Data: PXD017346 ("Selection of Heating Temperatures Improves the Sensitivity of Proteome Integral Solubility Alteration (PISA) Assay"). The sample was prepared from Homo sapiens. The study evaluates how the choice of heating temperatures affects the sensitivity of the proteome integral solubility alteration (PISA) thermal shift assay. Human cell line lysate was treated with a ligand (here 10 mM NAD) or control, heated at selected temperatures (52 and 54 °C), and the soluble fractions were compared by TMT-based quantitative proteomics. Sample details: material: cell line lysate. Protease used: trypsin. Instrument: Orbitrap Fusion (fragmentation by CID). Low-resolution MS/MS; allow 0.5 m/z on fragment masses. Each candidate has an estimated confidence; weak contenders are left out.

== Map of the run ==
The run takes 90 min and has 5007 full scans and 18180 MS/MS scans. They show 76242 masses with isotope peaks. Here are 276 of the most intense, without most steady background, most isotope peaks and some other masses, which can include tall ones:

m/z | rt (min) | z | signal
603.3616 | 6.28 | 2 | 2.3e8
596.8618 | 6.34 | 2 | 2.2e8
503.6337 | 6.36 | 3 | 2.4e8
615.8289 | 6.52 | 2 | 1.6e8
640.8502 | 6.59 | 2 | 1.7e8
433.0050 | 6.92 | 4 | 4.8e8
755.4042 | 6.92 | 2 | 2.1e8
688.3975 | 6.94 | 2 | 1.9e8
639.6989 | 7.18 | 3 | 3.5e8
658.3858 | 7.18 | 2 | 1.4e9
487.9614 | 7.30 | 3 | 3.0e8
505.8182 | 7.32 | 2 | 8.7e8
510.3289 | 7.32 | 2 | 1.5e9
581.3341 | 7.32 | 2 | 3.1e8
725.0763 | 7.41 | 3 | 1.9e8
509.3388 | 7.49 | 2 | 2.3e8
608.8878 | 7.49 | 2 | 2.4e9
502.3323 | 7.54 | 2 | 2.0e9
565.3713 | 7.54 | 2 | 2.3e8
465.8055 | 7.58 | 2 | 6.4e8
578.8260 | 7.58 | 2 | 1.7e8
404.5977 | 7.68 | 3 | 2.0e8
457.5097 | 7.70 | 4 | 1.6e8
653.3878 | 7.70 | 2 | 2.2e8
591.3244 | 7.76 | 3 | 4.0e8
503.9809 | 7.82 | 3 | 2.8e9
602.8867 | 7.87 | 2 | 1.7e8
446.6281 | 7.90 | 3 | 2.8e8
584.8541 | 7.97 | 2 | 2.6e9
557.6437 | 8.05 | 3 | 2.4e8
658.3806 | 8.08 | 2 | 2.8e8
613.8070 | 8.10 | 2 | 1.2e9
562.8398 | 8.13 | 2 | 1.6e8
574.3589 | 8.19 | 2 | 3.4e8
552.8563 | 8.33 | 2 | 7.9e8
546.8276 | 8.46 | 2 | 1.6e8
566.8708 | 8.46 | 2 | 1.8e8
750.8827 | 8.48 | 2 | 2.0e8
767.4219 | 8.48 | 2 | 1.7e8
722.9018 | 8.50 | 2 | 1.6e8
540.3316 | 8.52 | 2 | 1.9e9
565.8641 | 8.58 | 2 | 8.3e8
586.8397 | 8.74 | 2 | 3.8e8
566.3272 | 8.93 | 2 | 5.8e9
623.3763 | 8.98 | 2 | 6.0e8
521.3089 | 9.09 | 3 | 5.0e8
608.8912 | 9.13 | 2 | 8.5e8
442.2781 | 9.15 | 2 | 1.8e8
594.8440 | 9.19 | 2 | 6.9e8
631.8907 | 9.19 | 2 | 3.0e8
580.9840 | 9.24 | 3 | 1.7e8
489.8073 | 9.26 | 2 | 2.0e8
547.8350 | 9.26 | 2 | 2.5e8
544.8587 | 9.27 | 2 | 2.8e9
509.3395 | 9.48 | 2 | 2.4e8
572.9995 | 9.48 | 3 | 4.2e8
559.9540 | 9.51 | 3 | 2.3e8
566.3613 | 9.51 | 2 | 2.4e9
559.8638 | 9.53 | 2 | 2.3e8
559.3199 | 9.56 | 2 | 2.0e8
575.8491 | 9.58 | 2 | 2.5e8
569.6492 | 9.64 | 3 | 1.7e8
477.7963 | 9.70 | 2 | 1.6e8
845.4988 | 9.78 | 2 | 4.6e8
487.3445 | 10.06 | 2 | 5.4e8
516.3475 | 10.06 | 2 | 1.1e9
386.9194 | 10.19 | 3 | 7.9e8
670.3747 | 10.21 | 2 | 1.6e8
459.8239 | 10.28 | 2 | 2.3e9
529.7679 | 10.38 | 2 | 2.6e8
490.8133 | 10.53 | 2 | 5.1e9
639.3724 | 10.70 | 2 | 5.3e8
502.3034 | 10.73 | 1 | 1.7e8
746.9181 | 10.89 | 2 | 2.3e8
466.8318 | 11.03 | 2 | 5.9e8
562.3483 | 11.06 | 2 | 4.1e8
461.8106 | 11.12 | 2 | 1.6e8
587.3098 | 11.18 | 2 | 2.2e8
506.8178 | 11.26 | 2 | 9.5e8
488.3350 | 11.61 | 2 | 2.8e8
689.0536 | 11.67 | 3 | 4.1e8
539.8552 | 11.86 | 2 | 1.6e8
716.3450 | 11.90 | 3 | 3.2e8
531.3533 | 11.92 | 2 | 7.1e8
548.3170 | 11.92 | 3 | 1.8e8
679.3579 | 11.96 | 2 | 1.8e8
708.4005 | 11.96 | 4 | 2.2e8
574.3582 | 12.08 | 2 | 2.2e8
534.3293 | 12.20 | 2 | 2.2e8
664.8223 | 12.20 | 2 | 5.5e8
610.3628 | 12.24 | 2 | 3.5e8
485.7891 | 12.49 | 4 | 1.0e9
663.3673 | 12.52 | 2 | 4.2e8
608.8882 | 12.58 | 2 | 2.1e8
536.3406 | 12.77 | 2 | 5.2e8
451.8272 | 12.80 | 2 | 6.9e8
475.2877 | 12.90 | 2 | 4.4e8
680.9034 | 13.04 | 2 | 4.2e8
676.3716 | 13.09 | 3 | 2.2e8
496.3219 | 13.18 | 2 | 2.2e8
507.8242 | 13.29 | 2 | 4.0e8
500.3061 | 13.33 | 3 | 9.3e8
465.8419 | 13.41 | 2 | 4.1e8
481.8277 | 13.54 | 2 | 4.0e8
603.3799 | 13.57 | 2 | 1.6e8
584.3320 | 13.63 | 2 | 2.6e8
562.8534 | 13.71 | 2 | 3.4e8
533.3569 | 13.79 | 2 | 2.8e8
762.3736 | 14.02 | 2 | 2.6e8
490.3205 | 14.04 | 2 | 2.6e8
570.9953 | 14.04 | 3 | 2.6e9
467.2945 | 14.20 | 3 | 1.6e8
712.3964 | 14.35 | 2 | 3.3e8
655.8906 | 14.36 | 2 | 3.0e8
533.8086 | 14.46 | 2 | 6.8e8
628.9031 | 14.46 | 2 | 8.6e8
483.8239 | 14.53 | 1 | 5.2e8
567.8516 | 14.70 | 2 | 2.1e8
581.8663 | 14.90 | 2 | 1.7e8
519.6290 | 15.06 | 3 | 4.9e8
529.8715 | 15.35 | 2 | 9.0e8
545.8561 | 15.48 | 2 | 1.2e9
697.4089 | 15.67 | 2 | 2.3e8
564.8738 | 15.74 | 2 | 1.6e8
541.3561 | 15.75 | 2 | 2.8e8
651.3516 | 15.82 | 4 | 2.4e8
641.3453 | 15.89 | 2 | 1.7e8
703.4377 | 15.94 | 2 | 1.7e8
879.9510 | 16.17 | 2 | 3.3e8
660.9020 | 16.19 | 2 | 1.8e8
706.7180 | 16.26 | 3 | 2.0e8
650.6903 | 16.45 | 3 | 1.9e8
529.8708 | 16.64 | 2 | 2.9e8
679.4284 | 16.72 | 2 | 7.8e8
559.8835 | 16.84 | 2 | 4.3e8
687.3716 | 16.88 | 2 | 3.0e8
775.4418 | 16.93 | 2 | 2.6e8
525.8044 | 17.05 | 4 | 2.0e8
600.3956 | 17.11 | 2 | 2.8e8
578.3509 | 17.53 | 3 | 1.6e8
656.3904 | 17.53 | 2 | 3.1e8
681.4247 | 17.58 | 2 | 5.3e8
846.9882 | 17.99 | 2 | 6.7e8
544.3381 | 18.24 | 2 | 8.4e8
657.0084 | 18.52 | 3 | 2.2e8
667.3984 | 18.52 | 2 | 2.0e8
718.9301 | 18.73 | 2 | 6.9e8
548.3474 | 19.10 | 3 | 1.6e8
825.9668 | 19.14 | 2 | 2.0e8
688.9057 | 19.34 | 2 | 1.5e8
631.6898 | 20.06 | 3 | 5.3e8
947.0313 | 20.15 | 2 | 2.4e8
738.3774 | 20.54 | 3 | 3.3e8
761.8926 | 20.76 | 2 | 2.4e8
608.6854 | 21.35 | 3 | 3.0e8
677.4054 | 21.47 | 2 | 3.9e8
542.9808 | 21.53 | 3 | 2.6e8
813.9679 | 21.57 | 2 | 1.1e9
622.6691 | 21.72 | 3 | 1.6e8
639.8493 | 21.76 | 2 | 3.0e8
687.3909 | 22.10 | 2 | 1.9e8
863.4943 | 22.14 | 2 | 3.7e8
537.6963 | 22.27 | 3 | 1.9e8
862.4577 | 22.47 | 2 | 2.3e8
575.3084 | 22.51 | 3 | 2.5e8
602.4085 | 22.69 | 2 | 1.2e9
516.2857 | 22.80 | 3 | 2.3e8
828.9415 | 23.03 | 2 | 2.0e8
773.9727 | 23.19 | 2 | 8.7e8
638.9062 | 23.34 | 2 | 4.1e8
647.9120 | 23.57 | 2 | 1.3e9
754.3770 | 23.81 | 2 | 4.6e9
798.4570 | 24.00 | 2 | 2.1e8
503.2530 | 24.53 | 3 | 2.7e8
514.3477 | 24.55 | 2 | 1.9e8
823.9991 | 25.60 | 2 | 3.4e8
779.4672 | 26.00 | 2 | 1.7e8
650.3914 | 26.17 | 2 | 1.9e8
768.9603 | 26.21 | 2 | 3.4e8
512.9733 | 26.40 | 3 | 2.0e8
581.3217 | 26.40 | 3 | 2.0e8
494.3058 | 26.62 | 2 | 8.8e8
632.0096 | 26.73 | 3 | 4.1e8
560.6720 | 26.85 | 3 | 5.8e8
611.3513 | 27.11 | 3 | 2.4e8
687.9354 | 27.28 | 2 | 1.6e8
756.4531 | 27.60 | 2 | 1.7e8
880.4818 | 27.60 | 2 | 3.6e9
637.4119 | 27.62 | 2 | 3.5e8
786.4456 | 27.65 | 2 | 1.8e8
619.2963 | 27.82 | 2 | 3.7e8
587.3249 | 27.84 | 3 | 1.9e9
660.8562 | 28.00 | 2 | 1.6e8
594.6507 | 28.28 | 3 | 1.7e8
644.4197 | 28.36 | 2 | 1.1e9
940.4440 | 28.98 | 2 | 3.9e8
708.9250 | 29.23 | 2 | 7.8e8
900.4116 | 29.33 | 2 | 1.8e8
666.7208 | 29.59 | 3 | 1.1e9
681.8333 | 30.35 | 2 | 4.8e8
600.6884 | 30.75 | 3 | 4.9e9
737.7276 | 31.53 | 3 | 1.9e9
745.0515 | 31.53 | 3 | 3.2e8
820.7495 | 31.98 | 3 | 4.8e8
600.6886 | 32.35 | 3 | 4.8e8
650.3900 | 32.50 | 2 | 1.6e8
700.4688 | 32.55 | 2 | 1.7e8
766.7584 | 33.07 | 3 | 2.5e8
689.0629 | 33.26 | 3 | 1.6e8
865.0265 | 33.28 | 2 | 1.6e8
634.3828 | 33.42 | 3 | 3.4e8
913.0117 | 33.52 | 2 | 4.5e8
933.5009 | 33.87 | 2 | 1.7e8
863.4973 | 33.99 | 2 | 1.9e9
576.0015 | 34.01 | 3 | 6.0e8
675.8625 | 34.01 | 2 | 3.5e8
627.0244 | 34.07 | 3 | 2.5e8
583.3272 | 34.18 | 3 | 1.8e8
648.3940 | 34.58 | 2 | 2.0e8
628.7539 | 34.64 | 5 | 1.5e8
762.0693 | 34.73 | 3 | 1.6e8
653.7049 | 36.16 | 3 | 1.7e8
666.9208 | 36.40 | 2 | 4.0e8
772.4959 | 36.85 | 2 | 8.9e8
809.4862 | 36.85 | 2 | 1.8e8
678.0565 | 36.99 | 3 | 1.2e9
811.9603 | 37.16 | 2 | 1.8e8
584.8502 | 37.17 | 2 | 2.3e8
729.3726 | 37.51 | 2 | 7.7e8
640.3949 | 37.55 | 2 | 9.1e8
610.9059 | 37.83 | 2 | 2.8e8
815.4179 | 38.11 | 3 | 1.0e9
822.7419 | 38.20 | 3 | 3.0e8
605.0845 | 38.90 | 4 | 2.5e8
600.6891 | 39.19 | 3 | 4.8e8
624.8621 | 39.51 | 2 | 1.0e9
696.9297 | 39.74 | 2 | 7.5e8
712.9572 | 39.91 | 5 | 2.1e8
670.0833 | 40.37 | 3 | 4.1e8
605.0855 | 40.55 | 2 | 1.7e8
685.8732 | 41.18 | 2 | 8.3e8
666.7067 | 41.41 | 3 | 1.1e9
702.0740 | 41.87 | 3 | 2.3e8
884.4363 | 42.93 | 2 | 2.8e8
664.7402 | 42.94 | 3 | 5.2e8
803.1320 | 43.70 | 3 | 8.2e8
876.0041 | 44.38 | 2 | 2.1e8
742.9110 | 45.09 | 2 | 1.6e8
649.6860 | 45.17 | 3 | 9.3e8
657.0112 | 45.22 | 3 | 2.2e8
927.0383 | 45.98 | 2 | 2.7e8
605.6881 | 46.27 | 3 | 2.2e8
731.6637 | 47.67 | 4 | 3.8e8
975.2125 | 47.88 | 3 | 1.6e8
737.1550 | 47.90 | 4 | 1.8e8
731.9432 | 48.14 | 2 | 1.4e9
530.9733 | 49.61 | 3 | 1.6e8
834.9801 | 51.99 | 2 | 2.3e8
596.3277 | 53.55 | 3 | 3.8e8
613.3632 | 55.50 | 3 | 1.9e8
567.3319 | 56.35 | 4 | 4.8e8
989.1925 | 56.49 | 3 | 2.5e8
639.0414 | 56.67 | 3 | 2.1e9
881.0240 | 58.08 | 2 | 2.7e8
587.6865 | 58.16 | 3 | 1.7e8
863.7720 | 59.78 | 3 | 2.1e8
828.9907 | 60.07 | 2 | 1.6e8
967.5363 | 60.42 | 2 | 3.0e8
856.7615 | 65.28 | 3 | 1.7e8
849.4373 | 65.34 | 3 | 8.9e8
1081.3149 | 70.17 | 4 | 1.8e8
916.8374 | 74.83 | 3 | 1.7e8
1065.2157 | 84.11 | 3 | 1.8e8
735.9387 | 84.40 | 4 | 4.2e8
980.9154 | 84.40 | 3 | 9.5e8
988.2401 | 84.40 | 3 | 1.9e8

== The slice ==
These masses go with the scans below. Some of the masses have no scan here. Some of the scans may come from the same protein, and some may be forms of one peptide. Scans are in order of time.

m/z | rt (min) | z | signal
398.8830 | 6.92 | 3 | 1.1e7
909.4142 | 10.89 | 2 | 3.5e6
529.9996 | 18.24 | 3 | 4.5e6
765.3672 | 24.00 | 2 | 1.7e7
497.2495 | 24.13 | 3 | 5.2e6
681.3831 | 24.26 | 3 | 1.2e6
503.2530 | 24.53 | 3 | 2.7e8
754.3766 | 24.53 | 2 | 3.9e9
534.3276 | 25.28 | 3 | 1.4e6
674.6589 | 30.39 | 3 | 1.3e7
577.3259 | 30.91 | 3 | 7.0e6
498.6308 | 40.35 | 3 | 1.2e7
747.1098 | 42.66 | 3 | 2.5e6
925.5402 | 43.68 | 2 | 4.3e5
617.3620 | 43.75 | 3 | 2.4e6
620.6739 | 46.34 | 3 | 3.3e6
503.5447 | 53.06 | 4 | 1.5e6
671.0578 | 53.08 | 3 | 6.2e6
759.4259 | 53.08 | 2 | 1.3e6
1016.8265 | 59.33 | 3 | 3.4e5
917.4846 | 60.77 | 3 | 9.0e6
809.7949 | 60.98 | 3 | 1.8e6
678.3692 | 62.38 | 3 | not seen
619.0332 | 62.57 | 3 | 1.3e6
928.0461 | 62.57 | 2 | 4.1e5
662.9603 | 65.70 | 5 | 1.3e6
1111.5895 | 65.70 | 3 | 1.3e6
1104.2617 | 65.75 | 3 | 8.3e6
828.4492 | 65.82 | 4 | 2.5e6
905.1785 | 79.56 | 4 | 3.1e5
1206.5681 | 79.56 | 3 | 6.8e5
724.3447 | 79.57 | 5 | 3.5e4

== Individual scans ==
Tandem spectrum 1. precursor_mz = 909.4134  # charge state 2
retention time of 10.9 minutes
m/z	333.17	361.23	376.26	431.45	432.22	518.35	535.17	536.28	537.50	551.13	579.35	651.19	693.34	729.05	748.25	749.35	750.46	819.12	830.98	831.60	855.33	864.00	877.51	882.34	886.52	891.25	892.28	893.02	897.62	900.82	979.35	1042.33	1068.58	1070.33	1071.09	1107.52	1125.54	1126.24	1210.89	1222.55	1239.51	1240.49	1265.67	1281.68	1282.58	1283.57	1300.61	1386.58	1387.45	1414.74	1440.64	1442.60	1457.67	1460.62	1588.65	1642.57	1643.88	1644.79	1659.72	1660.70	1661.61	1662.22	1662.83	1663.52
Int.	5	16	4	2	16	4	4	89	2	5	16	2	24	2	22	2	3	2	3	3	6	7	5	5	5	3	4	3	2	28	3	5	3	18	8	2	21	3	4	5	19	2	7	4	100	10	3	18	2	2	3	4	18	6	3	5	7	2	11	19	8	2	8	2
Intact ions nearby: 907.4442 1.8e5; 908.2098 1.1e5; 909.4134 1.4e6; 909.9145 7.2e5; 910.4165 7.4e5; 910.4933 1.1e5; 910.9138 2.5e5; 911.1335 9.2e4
Candidates, best first:
1. [TMT6plex]-MAFNGC[Carbamidomethyl]C[Carbamidomethyl]PDC[Carbamidomethyl]K[TMT6plex]: 99%
Peak annotations: 1282.58 b9, 536.28 y2, 693.34 b4, 748.25 y4, 1125.54 y7, 1239.51 y8, 1386.58 y9, 1457.67 y10, 1070.33 b7, 432.22 b2, 361.23 b1, 579.35 b3, 1283.57 b9 13C, 1222.55 y8-NH3, 333.17 a1, 1442.60 b10, 376.26 y1, 518.35 y2-H2O, 1068.58 y6, 750.46 b5, 1440.64 y10-NH3, 749.35 y4 13C, 1387.45 y9 13C, 651.19 y3, 1107.52 y7-H2O, 1240.49 y8 13C

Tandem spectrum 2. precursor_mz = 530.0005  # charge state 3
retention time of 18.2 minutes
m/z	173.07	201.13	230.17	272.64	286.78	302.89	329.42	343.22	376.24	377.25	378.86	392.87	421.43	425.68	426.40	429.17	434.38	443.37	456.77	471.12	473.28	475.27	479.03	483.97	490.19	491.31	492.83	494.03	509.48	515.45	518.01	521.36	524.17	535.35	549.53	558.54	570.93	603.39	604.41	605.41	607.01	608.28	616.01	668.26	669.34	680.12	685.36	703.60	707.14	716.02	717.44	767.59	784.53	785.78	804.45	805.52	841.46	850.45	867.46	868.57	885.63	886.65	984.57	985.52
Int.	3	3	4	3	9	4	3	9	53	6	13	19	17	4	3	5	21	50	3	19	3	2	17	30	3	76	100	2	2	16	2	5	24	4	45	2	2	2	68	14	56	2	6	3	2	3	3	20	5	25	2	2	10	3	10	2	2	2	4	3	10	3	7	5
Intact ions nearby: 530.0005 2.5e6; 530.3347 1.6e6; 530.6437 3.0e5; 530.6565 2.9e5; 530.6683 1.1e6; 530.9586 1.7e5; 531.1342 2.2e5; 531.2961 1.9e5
Candidates, best first:
1. [TMT6plex]-RGELVTVLDK[TMT6plex]: 99%
Peak annotations: 492.83 b7^2, 491.31 y2, 604.41 y3, 607.01 b9^2, 376.24 y1, 443.37 b2 or b6^2, 549.53 b8^2, 483.97 b7-H2O^2, 524.17 precursor-H2O^3, 434.38 b6-H2O^2, 703.60 y4, 392.87 b5^2, 605.41 y3 13C, 804.45 y5, 885.63 b6, 784.53 b5, 286.78 b3^2, 343.22 b4^2, 984.57 b7, 377.25 y1 13C, 985.52 b7 13C, 302.89 y3^2, 685.36 b4, 886.65 b6 13C, 473.28 y2-H2O, 805.52 y5 13C

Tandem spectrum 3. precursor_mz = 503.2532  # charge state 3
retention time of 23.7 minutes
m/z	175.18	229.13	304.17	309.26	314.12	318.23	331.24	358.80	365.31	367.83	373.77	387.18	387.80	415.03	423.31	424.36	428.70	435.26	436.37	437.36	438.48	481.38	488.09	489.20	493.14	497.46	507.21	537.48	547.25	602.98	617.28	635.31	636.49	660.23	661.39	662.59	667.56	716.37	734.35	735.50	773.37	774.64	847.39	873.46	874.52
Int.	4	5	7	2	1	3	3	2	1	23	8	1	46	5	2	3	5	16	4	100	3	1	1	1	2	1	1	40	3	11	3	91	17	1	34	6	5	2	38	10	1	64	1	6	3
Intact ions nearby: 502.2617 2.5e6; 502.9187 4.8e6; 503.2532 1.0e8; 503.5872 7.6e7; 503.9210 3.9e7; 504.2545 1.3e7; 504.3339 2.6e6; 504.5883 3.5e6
Candidates, best first:
1. [TMT6plex]-EGMNIVEAMER: 99%
Peak annotations: 437.36 b6^2, 635.31 y5, 387.80 b5^2, 537.48 b8^2, 734.35 y6, 661.39 b4, 367.83 y6^2, 636.49 y5 13C, 435.26 y3, 602.98 b9^2, 735.50 y6 13C, 304.17 y2, 873.46 b6, 662.59 b4 13C, 667.56 b10^2, 436.37 y3 13C, 175.18 y1, 331.24 a1, 617.28 y5-H2O, 547.25 b3, 424.36 y7^2, 318.23 y5^2, 874.52 b6 13C, 358.80 y6-H2O^2, 309.26 y5-H2O^2

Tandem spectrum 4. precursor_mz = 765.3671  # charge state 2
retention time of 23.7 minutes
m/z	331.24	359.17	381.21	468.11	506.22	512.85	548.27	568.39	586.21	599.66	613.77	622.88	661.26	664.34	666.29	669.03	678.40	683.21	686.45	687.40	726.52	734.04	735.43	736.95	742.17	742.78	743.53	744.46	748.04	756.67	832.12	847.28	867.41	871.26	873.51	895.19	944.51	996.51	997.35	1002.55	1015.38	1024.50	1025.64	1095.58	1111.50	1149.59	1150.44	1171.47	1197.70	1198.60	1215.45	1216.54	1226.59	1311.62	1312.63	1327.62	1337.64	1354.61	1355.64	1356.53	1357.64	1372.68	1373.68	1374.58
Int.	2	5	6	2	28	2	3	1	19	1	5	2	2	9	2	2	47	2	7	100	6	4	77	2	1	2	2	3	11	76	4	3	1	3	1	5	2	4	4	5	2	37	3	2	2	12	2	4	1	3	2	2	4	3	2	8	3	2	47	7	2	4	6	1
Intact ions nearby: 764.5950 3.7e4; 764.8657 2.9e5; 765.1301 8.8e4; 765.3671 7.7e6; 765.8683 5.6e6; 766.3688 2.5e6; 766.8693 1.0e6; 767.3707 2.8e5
Candidates, best first: unidentified

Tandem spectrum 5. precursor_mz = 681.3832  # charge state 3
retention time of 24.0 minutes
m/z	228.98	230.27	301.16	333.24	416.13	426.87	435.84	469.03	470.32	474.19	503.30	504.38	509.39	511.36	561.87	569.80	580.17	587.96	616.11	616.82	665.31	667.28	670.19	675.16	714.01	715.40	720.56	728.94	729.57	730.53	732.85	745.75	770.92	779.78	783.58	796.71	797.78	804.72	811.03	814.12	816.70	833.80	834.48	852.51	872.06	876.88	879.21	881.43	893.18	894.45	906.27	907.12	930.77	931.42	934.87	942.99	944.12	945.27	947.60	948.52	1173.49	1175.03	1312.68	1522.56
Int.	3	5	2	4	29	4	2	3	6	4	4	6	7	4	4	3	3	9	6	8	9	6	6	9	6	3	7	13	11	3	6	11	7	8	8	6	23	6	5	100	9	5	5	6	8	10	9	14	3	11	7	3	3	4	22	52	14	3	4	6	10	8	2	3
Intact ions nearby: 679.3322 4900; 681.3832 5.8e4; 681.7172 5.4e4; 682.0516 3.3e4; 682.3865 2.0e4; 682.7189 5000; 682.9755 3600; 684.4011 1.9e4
Candidates, best first:
1. [TMT6plex]-ADSLPRPQGITVQFAGR: 99%
Peak annotations: 814.12 y15^2, 416.13 b2, 934.87 b16^2, 1173.49 y11, 665.31 y12^2, 714.01 y13^2, 732.85 b12^2, 616.11 b4, 931.42 y9-NH3, 503.30 b3, 301.16 b1, 1312.68 y12-NH3

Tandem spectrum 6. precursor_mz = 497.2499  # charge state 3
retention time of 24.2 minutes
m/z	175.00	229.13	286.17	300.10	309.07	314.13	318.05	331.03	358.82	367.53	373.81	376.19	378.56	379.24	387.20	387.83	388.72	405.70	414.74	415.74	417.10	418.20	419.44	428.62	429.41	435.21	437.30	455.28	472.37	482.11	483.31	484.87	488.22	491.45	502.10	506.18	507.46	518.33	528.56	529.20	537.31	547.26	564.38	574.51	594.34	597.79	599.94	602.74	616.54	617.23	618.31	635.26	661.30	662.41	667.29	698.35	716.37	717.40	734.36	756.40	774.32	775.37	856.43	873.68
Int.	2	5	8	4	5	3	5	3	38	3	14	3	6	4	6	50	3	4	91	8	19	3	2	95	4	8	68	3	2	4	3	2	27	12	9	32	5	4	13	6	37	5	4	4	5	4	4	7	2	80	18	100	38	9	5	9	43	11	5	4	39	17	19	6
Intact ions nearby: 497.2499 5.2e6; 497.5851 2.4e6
Candidates, best first: no reliable match

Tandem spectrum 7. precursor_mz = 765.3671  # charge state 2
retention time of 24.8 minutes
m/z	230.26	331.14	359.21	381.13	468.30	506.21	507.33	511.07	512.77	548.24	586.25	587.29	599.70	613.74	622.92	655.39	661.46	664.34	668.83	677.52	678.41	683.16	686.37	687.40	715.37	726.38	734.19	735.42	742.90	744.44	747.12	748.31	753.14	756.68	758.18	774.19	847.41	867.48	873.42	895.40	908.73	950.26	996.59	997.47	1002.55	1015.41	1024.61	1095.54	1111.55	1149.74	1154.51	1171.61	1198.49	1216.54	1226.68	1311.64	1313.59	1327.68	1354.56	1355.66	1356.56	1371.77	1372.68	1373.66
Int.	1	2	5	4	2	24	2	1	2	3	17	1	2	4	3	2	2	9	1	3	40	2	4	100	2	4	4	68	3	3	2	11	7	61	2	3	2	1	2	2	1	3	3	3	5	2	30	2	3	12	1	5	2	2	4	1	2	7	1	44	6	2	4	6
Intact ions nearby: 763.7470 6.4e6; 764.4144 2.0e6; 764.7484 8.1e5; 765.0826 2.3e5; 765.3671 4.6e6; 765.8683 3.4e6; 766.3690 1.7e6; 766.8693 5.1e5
Compared with scan 3, the neutral mass is about 21.98 Da heavier. Recurring here: scan 3's y6. Moved by the same mass: that scan's b4 to 683.16, b6 to 895.40.
Candidates, best first:
1. [TMT6plex]-EGMNIVEAMER and a sodium ion in place of a proton (+21.982 Da), position not fixed by the fragments: 90%
Peak annotations: 756.68 precursor-H2O^2, 1355.66 b10, 1024.61 b7, 506.21 y4, 1149.74 y10, 1327.68 a10, 1356.56 b10 13C, 1226.68 b9, 381.13 b1, 734.19 y6, 996.59 a7, 683.16 b4, 847.41 y7, 895.40 b6, 1095.54 b8, 507.33 y4 13C

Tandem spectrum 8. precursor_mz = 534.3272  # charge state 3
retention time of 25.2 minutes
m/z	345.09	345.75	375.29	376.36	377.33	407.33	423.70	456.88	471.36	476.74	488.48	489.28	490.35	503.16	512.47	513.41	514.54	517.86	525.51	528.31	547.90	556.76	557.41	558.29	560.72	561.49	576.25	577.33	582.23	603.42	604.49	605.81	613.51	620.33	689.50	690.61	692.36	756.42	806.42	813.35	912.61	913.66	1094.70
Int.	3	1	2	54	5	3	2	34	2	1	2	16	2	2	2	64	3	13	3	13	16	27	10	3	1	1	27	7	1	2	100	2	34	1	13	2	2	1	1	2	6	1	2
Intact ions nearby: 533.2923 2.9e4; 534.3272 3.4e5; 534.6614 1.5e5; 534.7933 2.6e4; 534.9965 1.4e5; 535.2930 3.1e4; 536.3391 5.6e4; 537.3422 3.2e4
Candidates, best first:
1. [TMT6plex]-DSVPQGVISLK[TMT6plex]: 99%
Peak annotations: 604.49 b10-H2O^2, 513.41 b8^2, 376.36 y1, 613.51 b10^2, 456.88 b7^2, 576.25 y3, 556.76 b9^2, 489.28 y2, 547.90 b9-H2O^2, 689.50 y4, 528.31 precursor-H2O^3, 577.33 y3 13C, 912.61 b7, 377.33 y1 13C, 407.33 b6^2, 345.09 b1, 813.35 b6, 423.70 y6^2, 690.61 y4 13C, 490.35 y2 13C, 913.66 b7 13C

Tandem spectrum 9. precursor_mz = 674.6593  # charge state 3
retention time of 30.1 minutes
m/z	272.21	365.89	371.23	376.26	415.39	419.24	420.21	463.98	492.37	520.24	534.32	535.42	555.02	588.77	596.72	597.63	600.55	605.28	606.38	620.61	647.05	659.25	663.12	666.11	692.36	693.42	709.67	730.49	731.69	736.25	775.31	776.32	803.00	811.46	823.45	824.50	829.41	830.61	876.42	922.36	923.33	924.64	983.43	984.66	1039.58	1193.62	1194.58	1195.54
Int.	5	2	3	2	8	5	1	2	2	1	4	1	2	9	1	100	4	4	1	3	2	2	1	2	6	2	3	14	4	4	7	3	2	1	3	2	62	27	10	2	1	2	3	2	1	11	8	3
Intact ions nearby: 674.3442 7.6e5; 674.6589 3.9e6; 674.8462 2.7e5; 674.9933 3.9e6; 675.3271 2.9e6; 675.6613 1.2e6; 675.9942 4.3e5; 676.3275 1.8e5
Candidates, best first:
1. [TMT6plex]-ANEDAVPLC[Carbamidomethyl]MSADFPR: 99%
Peak annotations: 597.63 y10^2, 829.41 b6, 830.61 b6 13C, 730.49 b5, 1193.62 y10, 415.39 b2 or b6^2, 1194.58 y10 13C, 692.36 y6, 272.21 y2, 419.24 y3, 600.55 b9^2, 534.32 y4, 605.28 y5, 823.45 y7, 983.43 y8, 709.67 b11^2, 647.05 y11^2, 693.42 y6 13C, 824.50 y7 13C, 420.21 y3 13C, 606.38 y5 13C, 1039.58 b8, 535.42 y4 13C

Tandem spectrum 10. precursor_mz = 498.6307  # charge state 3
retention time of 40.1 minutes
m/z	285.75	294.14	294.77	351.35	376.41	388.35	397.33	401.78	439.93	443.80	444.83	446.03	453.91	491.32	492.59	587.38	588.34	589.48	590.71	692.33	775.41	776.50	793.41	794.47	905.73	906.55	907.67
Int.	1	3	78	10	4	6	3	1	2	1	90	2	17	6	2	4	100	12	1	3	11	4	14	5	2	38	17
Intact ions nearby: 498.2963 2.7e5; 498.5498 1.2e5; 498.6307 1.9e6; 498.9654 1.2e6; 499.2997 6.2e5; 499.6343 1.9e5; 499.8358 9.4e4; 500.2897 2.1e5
Candidates, best first:
1. [TMT6plex]-WYITLPDK[TMT6plex]: 99%
Peak annotations: 588.34 y3, 444.83 b5-H2O^2, 294.77 y3^2, 906.55 b5, 453.91 b5^2, 907.67 b5 13C, 793.41 b4, 589.48 y3 13C, 775.41 b4-H2O, 351.35 y4^2, 491.32 y2, 794.47 b4 13C, 376.41 y1, 776.50 b4-H2O 13C, 397.33 b4^2, 692.33 b3, 492.59 precursor-H2O^3

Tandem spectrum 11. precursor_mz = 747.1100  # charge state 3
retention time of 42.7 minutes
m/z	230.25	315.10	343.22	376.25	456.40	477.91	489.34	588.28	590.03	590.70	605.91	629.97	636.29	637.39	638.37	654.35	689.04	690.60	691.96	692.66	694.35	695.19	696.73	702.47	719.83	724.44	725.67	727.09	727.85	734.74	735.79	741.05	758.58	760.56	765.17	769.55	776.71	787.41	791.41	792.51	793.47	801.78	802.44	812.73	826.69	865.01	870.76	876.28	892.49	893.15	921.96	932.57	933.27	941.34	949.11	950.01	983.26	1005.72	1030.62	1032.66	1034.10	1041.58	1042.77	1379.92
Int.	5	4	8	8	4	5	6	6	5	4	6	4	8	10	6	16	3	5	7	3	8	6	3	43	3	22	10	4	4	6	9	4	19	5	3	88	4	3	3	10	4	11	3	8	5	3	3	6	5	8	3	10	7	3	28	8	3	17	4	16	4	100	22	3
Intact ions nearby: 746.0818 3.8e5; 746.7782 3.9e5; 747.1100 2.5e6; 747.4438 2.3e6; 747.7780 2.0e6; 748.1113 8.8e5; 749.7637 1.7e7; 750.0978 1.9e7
Candidates, best first:
1. [TMT6plex]-ILMDK[TMT6plex]PEMNVVLK[TMT6plex], carrying a sodium ion in place of a proton (+21.982 Da) at an undetermined site: 90%
Peak annotations: 1041.58 b5-H2O, 769.55 y9^2, 702.47 b4, 949.11 y12^2, 1042.77 b5-H2O 13C, 654.35 b7^2, 932.57 y6, 376.25 y1, 343.22 b1, 489.34 y2, 588.28 y3, 892.49 y11^2, 456.40 b2, 719.83 b8^2

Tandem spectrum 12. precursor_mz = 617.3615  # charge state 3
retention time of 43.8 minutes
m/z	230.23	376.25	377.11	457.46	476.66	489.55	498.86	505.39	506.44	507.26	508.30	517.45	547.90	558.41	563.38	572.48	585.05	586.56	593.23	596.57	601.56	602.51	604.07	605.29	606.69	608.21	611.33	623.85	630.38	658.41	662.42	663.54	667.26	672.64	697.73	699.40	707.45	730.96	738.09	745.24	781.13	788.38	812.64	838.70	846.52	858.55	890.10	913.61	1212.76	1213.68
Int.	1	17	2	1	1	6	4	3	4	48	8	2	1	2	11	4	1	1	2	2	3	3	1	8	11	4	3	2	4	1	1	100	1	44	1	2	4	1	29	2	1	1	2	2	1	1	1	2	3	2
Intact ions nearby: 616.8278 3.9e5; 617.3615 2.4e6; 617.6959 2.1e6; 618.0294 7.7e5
Candidates, best first:
1. [TMT6plex]-NELILTTESIMK[TMT6plex]: 99%
Peak annotations: 663.54 b10-H2O^2, 507.26 y2, 672.64 b10^2, 738.09 b11^2, 376.25 y1, 563.38 b8-H2O^2, 606.69 b9-H2O^2, 508.30 y2 13C, 572.48 b8^2, 498.86 b7-H2O^2, 707.45 y4, 602.51 y3-H2O, 611.33 precursor-H2O^3, 1212.76 b9-H2O, 812.64 b5, 913.61 b6, 558.41 a3, 377.11 y1 13C

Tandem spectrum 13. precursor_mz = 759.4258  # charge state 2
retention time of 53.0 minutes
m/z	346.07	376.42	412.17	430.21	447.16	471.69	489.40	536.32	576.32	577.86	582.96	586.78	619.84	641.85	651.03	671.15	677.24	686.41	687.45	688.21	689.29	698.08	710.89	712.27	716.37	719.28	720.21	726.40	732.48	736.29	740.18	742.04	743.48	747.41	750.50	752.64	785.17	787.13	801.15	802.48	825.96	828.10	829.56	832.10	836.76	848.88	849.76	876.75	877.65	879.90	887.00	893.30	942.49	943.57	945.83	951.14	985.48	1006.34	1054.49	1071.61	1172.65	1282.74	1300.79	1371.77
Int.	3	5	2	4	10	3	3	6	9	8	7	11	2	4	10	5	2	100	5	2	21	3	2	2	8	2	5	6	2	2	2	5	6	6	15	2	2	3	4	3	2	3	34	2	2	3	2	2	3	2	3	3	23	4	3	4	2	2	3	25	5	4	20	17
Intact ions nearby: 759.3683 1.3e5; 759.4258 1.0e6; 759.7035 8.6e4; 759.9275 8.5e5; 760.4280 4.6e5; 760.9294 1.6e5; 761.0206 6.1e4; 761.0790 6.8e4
Candidates, best first:
1. [TMT6plex]-MELLILETQAQ: 99%
Peak annotations: 829.56 b5, 1071.61 b7, 942.49 b6, 689.29 y6, 1300.79 b9, 1371.77 b10, 750.50 precursor-H2O^2, 447.16 y4, 576.32 y5, 716.37 b4, 1172.65 b8, 1282.74 b9-H2O, 943.57 b6 13C, 430.21 y4-NH3, 802.48 y7, 346.07 y3

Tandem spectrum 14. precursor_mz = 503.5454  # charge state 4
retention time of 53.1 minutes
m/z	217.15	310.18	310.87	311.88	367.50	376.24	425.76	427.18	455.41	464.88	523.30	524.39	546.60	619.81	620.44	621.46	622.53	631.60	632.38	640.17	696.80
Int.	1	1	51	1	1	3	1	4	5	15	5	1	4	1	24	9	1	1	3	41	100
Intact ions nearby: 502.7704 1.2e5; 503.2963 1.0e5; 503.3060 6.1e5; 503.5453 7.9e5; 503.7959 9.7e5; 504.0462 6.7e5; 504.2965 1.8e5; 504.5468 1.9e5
Candidates, best first:
1. [TMT6plex]-GFVHPDPLWIPFK[TMT6plex]: 99%
Peak annotations: 696.80 b10^2, 310.87 y3^2, 640.17 b9^2, 620.44 y3, 621.46 y3 13C, 523.30 y2, 546.60 b8^2, 376.24 y1, 524.39 y2 13C

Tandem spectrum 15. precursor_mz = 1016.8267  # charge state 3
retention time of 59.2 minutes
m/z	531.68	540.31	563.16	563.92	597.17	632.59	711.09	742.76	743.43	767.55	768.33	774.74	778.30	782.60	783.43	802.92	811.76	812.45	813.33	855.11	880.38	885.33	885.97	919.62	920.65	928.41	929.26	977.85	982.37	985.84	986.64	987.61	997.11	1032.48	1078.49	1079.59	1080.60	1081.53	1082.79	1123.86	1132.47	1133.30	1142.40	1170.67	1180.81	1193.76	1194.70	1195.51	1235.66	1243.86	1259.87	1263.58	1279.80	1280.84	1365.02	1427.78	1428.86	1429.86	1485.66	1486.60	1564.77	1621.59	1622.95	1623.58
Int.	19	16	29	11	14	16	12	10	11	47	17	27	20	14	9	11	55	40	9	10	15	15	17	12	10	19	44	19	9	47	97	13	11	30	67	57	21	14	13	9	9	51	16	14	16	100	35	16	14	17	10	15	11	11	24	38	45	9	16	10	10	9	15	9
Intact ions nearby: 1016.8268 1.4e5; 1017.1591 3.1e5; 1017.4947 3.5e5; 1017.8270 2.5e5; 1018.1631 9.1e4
Candidates, best first:
1. [TMT6plex]-YGDLDSSLISFGPC[Carbamidomethyl]QTPTLGFC[Carbamidomethyl]VER: 90%
Peak annotations: 1193.76 b9, 1078.49 y9, 1079.59 y9 13C, 811.76 y14^2, 985.84 b16^2, 767.55 y6, 1428.86 b24-H2O^2, 1427.78 b11, 1194.70 b9 13C, 563.16 y4, 928.41 y16^2, 1243.86 b21^2, 880.38 b6 or y7, 885.33 y15^2, 1564.77 y13

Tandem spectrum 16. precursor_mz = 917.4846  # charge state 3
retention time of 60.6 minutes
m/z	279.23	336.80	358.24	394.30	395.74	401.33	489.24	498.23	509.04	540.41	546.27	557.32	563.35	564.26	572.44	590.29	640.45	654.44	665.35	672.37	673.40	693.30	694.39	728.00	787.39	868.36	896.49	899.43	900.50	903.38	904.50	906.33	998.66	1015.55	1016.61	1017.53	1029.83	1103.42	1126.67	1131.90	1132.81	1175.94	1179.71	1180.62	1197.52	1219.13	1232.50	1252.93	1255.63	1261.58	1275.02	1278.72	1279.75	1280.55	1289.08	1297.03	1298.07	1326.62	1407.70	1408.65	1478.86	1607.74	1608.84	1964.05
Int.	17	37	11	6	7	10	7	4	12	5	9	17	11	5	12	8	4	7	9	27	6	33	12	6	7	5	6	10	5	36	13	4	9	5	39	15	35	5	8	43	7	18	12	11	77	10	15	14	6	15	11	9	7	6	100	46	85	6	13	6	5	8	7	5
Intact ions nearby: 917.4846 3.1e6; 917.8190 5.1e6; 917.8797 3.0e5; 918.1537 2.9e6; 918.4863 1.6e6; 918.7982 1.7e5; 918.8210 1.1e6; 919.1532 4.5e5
Candidates, best first:
1. [TMT6plex]-QMGFPLIYVEAEQVEDDRLLR: 99%
Peak annotations: 1289.08 b20^2, 1197.52 y20^2, 1131.90 y19^2, 1016.61 b7, 336.80 y5^2, 903.38 b6, 1029.83 y17^2, 693.30 b4, 672.37 y5, 1175.94 b18^2, 279.23 y4^2, 557.32 y4, 1261.58 b9-NH3, 1017.53 b7 13C, 1232.50 b19^2, 904.50 b6 13C, 1407.70 b10, 509.04 b7^2, 1179.71 b8, 694.39 b4 13C, 572.44 y9^2, 358.24 b1, 401.33 y3, 899.43 y7-NH3, 1278.72 b9, 665.35 a4, 546.27 b3, 1607.74 b12, 1126.67 y9-NH3, 590.29 b8^2, 395.74 b5^2, 1608.84 b12 13C, 787.39 y6, 489.24 b2, 394.30 y6^2, 673.40 y5 13C, 1255.63 y10-NH3, 728.00 y12-H2O^2, 1408.65 b10 13C, 1326.62 y11-NH3, 540.41 y4-NH3, 900.50 y7-NH3 13C, 1015.55 y8, 1478.86 b11, 1964.05 b15

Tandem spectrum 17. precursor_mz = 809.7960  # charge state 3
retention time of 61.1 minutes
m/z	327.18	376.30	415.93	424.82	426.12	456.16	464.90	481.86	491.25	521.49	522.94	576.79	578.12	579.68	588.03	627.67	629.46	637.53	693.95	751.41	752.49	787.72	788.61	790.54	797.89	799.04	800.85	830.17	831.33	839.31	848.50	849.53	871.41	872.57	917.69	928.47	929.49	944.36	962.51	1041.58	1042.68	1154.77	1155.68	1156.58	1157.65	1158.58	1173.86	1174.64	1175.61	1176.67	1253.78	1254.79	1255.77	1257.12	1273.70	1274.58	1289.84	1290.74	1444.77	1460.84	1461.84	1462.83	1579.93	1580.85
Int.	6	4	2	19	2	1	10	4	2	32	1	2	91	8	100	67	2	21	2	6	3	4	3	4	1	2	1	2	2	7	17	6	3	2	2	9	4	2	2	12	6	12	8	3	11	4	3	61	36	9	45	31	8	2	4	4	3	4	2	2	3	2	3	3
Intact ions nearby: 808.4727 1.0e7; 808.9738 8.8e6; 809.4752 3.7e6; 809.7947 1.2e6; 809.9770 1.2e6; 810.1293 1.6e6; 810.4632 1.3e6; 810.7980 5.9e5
Candidates, best first:
1. [TMT6plex]-LLTWQGLIVPDNPPYDK[TMT6plex]: 99%
Peak annotations: 588.03 y8^2, 578.12 b8^2, 627.67 b9^2, 1174.64 y8, 1253.78 b9, 1175.61 y8 13C, 521.49 b7^2, 1254.79 b9 13C, 637.53 y9^2, 424.82 y5^2, 848.50 y5, 1041.58 b7, 1154.77 b8, 1157.65 y8-NH3, 464.90 b6^2, 928.47 b6, 1155.68 b8 13C, 1042.68 b7 13C, 849.53 y5 13C, 751.41 y4, 1273.70 y9, 1158.58 y8-NH3 13C, 376.30 y1, 1274.58 y9 13C, 790.54 b12^2, 929.49 b6 13C, 481.86 y6^2, 1579.93 b12, 1580.85 b12 13C, 752.49 y4 13C, 871.41 b5, 693.95 y10^2, 491.25 y2, 962.51 y6

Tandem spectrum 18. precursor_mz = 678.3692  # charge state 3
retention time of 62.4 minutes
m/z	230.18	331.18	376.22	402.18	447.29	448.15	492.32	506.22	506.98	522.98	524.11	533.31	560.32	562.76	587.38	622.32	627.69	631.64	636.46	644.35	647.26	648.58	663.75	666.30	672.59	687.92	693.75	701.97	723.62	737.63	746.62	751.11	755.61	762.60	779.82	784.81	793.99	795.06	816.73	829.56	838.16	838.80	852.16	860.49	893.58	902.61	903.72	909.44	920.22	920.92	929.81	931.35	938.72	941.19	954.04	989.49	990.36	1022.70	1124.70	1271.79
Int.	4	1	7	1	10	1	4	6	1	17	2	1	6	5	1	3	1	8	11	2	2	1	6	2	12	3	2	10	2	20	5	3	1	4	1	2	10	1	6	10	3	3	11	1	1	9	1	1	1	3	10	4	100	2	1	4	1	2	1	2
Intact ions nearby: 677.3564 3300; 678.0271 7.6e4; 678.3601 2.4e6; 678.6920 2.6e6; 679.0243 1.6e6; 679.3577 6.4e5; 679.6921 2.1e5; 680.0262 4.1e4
Candidates, best first:
1. [TMT6plex]-TAMNVNEIFMAIAK[TMT6plex] plus a sodium ion in place of a proton (+21.982 Da), site not determined: 90%
Peak annotations: 737.63 b11^2, 672.59 precursor-H2O^3, 636.46 b9^2, 852.16 y13^2, 829.56 b13^2, 701.97 b10^2, 447.29 y2, 793.99 b12^2, 631.64 y4, 376.22 y1, 560.32 y3, 816.73 y12^2, 506.22 b7^2, 562.76 b8^2, 746.62 b5, 762.60 y5, 751.11 y11^2, 647.26 b4, 448.15 y2 13C

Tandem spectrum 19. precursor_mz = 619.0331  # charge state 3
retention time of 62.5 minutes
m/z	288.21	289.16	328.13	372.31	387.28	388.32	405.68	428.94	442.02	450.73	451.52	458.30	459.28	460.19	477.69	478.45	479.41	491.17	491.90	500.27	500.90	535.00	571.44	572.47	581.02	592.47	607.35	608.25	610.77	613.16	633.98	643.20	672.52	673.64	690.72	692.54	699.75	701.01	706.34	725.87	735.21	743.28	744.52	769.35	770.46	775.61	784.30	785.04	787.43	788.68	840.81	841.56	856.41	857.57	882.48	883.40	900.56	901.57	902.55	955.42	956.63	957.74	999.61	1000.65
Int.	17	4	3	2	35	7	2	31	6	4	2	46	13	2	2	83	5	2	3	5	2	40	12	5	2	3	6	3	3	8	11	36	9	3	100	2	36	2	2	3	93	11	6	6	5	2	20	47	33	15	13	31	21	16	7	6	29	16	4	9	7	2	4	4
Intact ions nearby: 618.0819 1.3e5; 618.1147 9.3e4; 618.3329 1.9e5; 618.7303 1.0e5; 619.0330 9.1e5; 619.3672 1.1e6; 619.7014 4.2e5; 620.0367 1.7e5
Candidates, best first:
1. [TMT6plex]-QNVDGLVLDTLAVIR: 99%
Peak annotations: 735.21 b12^2, 478.45 b7^2, 458.30 y4, 535.00 b8^2, 643.20 y12^2 or b10^2, 699.75 b11^2, 387.28 y3, 787.43 y7, 900.56 y8, 856.41 b6, 784.30 b13^2, 288.21 y2, 901.57 y8 13C, 459.28 y4 13C, 840.81 b14^2, 571.44 y5, 743.28 b5, 633.98 b10-H2O^2 or y12-H2O^2, 672.52 y6, 955.42 b7, 388.32 y3 13C, 572.47 y5 13C, 500.27 y9^2, 999.61 y9, 450.73 y8^2, 673.64 y6 13C, 725.87 b12-H2O^2, 592.47 b9^2, 692.54 y13^2

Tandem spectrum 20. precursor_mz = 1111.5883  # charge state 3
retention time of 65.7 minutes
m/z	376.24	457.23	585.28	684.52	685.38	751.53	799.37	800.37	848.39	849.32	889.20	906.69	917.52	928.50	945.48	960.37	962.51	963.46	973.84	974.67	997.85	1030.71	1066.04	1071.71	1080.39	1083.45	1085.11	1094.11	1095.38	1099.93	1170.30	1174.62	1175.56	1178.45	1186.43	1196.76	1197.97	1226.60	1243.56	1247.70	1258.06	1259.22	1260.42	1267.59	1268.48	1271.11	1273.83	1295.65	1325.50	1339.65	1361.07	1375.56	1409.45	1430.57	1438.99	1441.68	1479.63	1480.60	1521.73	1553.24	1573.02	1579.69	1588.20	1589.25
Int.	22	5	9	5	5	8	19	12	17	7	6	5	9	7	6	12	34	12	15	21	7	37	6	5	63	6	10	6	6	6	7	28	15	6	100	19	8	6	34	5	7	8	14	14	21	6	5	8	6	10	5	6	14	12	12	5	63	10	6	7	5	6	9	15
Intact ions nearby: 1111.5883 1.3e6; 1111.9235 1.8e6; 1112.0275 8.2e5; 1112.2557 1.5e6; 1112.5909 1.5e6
Relative to scan 17, this peptide measures about 905.38 Da heavier. The peaks in common include that scan's y1, y4, y5 and y6. Moved by the same mass, divided by the ion's charge: that scan's b12^2 to 1243.56 (b20^2 here).
Candidates, best first:
1. [TMT6plex]-NIQVDEANLLTWQGLIVPDNPPYDK[TMT6plex] and a sodium ion in place of a proton (+21.982 Da), position not fixed by the fragments: 90%
Peak annotations: 1186.43 b19^2, 1479.63 b24^2, 962.51 y6, 1243.56 b20^2, 376.24 y1, 1196.76 y8, 799.37 b5, 848.39 y5, 1267.59 y20^2, 963.46 y6 13C, 1438.99 y23^2, 800.37 b5 13C, 1339.65 b10, 585.28 b3, 751.53 y4, 1295.65 y9, 849.32 y5 13C, 928.50 b6, 945.48 y6-NH3, 1521.73 y11, 1178.45 y8-H2O, 1226.60 b9, 906.69 b14^2, 684.52 b4, 457.23 b2

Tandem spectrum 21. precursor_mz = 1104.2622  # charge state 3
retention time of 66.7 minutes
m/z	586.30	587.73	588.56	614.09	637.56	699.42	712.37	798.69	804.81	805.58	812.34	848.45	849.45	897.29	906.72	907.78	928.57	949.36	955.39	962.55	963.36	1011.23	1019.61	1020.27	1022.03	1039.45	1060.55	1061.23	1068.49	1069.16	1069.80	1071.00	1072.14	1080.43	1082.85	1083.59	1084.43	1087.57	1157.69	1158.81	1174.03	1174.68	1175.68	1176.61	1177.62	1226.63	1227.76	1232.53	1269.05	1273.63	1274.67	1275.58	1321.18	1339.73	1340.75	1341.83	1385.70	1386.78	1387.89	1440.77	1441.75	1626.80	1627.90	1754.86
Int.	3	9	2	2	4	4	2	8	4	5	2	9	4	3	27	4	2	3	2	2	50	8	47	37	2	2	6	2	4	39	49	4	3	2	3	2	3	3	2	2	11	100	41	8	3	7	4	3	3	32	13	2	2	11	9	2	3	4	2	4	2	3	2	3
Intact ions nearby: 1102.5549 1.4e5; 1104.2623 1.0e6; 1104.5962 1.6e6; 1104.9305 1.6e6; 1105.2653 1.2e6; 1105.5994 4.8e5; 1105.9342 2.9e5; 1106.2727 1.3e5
Against scan 20, this peptide measures about 21.98 Da lighter. Shared peaks include that scan's b6, b9, b10, b14^2, y5 and y6. Moved by the same mass: scan 20's y8 to 1174.68, y9 to 1273.63.
Candidates, best first:
1. [TMT6plex]-NIQVDEANLLTWQGLIVPDNPPYDK[TMT6plex]: 90%
Peak annotations: 1174.68 y8, 963.36 b15^2, 1019.61 b16^2, 1175.68 y8 13C, 1069.16 b17^2, 1273.63 y9, 906.72 b14^2, 1274.67 y9 13C, 1339.73 b10, 848.45 y5, 587.73 y8^2, 1340.75 b10 13C, 1226.63 b9, 1386.78 y10, 849.45 y5 13C, 1440.77 b11, 1227.76 b9 13C, 1626.80 b12, 1754.86 b13, 1441.75 b11 13C, 1627.90 b12 13C, 962.55 y6, 1387.89 y10 13C, 928.57 b6

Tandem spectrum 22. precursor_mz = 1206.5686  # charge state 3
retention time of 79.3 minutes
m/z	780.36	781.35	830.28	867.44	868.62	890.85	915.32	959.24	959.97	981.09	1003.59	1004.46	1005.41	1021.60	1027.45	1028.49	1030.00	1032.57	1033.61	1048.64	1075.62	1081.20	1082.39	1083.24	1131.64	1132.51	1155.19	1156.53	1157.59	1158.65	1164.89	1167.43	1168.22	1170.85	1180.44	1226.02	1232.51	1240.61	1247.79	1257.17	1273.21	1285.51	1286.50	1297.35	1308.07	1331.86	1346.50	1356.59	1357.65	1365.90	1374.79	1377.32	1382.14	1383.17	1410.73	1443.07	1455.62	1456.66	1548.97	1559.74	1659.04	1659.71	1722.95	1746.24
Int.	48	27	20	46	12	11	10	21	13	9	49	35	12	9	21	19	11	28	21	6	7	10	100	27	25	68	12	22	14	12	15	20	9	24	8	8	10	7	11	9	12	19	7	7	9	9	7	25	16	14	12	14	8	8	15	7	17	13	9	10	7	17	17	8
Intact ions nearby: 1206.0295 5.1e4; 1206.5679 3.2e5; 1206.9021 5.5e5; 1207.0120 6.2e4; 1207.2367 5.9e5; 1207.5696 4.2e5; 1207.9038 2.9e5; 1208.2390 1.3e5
Candidates, best first:
1. [TMT6plex]-LSASTSNLPC[Carbamidomethyl]WLVEEFVVAEEC[Carbamidomethyl]SPC[Carbamidomethyl]SNFR: 90%
Peak annotations: 1082.39 b17^2, 1003.59 b8, 780.36 y6, 867.44 y7, 1004.46 b8 13C, 1032.57 b16^2, 781.35 y6 13C, 1131.64 b18^2, 1356.59 y11, 1156.53 y9, 1027.45 y8, 959.24 b15^2, 1167.43 b19^2, 1285.51 y10, 1455.62 y12, 1357.65 y11 13C, 1410.73 b23-H2O^2, 1157.59 y9 13C, 1456.66 y12 13C, 868.62 y7 13C, 1030.00 y17^2, 1308.07 y21^2, 1659.04 b13, 1286.50 y10 13C

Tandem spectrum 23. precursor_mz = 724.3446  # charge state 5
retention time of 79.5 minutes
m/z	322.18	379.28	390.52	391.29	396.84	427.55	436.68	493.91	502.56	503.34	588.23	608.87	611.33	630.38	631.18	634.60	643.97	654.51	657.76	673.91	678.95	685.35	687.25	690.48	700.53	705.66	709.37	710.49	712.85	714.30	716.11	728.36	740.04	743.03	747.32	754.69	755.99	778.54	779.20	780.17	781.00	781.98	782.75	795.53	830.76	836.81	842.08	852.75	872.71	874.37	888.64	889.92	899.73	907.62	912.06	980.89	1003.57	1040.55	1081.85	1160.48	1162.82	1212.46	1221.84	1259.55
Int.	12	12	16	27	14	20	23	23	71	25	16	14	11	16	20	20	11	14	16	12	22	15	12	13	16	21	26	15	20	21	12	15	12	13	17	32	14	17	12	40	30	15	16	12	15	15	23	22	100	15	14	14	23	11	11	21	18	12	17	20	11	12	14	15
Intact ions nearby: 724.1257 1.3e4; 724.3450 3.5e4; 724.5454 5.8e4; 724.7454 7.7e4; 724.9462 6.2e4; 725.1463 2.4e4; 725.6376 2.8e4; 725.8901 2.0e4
Candidates, best first:
1. [TMT6plex]-LSASTSNLPC[Carbamidomethyl]WLVEEFVVAEEC[Carbamidomethyl]SPC[Carbamidomethyl]SNFR: 90%
Peak annotations: 502.56 b8^2, 780.17 y6, 678.95 y11^2, 1003.57 b8, 588.23 b4, 1259.55 y20^2, 322.18 y2

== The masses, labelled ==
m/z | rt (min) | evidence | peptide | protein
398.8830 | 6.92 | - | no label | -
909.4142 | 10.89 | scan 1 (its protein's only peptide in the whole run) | [TMT6plex]-MAFNGC[Carbamidomethyl]C[Carbamidomethyl]PDC[Carbamidomethyl]K[TMT6plex] | ANAPC11 (rests on one peptide)
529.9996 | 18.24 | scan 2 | [TMT6plex]-RGELVTVLDK[TMT6plex] | SLC27A6
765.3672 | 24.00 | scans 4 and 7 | [TMT6plex]-EGMNIVEAMER, carrying a sodium ion in place of a proton (+21.982 Da) at an undetermined site | PPIA
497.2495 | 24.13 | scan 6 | no label | -
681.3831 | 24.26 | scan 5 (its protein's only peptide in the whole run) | [TMT6plex]-ADSLPRPQGITVQFAGR | PROSER2 (rests on one peptide)
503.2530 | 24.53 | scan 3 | [TMT6plex]-EGMNIVEAMER | PPIA
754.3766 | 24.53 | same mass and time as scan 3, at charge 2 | [TMT6plex]-EGMNIVEAMER | PPIA
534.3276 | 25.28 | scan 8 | [TMT6plex]-DSVPQGVISLK[TMT6plex] | SLC27A6
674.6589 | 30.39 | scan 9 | [TMT6plex]-ANEDAVPLC[Carbamidomethyl]MSADFPR | FTO
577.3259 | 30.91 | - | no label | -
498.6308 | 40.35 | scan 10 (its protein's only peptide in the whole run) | [TMT6plex]-WYITLPDK[TMT6plex] | AP1S3 (rests on one peptide)
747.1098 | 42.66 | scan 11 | [TMT6plex]-ILMDK[TMT6plex]PEMNVVLK[TMT6plex] and a sodium ion in place of a proton (+21.982 Da), position not fixed by the fragments | NPEPPS
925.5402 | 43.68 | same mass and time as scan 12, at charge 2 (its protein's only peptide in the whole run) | [TMT6plex]-NELILTTESIMK[TMT6plex] | POLR3A (rests on one peptide)
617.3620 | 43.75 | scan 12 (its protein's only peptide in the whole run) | [TMT6plex]-NELILTTESIMK[TMT6plex] | POLR3A (rests on one peptide)
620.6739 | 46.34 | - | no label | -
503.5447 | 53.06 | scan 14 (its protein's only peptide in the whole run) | [TMT6plex]-GFVHPDPLWIPFK[TMT6plex] | NCAPD2 (rests on one peptide)
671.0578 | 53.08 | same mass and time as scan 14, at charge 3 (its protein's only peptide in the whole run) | [TMT6plex]-GFVHPDPLWIPFK[TMT6plex] | NCAPD2 (rests on one peptide)
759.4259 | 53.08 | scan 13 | [TMT6plex]-MELLILETQAQ | CPOX
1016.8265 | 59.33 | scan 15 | [TMT6plex]-YGDLDSSLISFGPC[Carbamidomethyl]QTPTLGFC[Carbamidomethyl]VER | TOP3B
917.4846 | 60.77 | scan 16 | [TMT6plex]-QMGFPLIYVEAEQVEDDRLLR | NPEPPS
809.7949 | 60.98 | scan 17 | [TMT6plex]-LLTWQGLIVPDNPPYDK[TMT6plex] | UBE2L3
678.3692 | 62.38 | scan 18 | [TMT6plex]-TAMNVNEIFMAIAK[TMT6plex], carrying a sodium ion in place of a proton (+21.982 Da) at an undetermined site | RAB5C
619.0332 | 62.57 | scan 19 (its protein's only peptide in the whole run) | [TMT6plex]-QNVDGLVLDTLAVIR | RSPRY1 (rests on one peptide)
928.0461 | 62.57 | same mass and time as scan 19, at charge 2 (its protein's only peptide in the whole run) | [TMT6plex]-QNVDGLVLDTLAVIR | RSPRY1 (rests on one peptide)
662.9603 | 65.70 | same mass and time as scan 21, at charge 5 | [TMT6plex]-NIQVDEANLLTWQGLIVPDNPPYDK[TMT6plex] | UBE2L3
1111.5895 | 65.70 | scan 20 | [TMT6plex]-NIQVDEANLLTWQGLIVPDNPPYDK[TMT6plex] with a sodium ion in place of a proton (+21.982 Da) (unlocalised) | UBE2L3
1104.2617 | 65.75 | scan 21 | [TMT6plex]-NIQVDEANLLTWQGLIVPDNPPYDK[TMT6plex] | UBE2L3
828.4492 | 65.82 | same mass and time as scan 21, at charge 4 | [TMT6plex]-NIQVDEANLLTWQGLIVPDNPPYDK[TMT6plex] | UBE2L3
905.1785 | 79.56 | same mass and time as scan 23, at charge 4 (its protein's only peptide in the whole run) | [TMT6plex]-LSASTSNLPC[Carbamidomethyl]WLVEEFVVAEEC[Carbamidomethyl]SPC[Carbamidomethyl]SNFR | JTB (rests on one peptide)
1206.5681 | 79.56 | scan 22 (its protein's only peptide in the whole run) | [TMT6plex]-LSASTSNLPC[Carbamidomethyl]WLVEEFVVAEEC[Carbamidomethyl]SPC[Carbamidomethyl]SNFR | JTB (rests on one peptide)
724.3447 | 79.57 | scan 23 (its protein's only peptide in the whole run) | [TMT6plex]-LSASTSNLPC[Carbamidomethyl]WLVEEFVVAEEC[Carbamidomethyl]SPC[Carbamidomethyl]SNFR | JTB (rests on one peptide)

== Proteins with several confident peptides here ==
- Scans 2 and 8: 2 peptides of Long-chain fatty acid transport protein 6 (SLC27A6, Q9Y2P4). These scans cover residues 50-59 and 184-194 of its 619 residues.
- Scans 11 and 16: 2 peptides of Puromycin-sensitive aminopeptidase (NPEPPS, P55786). These scans cover residues 500-520 and 559-571 of its 919 residues.
- Scans 17, 20 and 21: 2 peptides of Ubiquitin-conjugating enzyme E2 L3 (UBE2L3, P68036). These scans cover residues 24-48 of its 154 residues.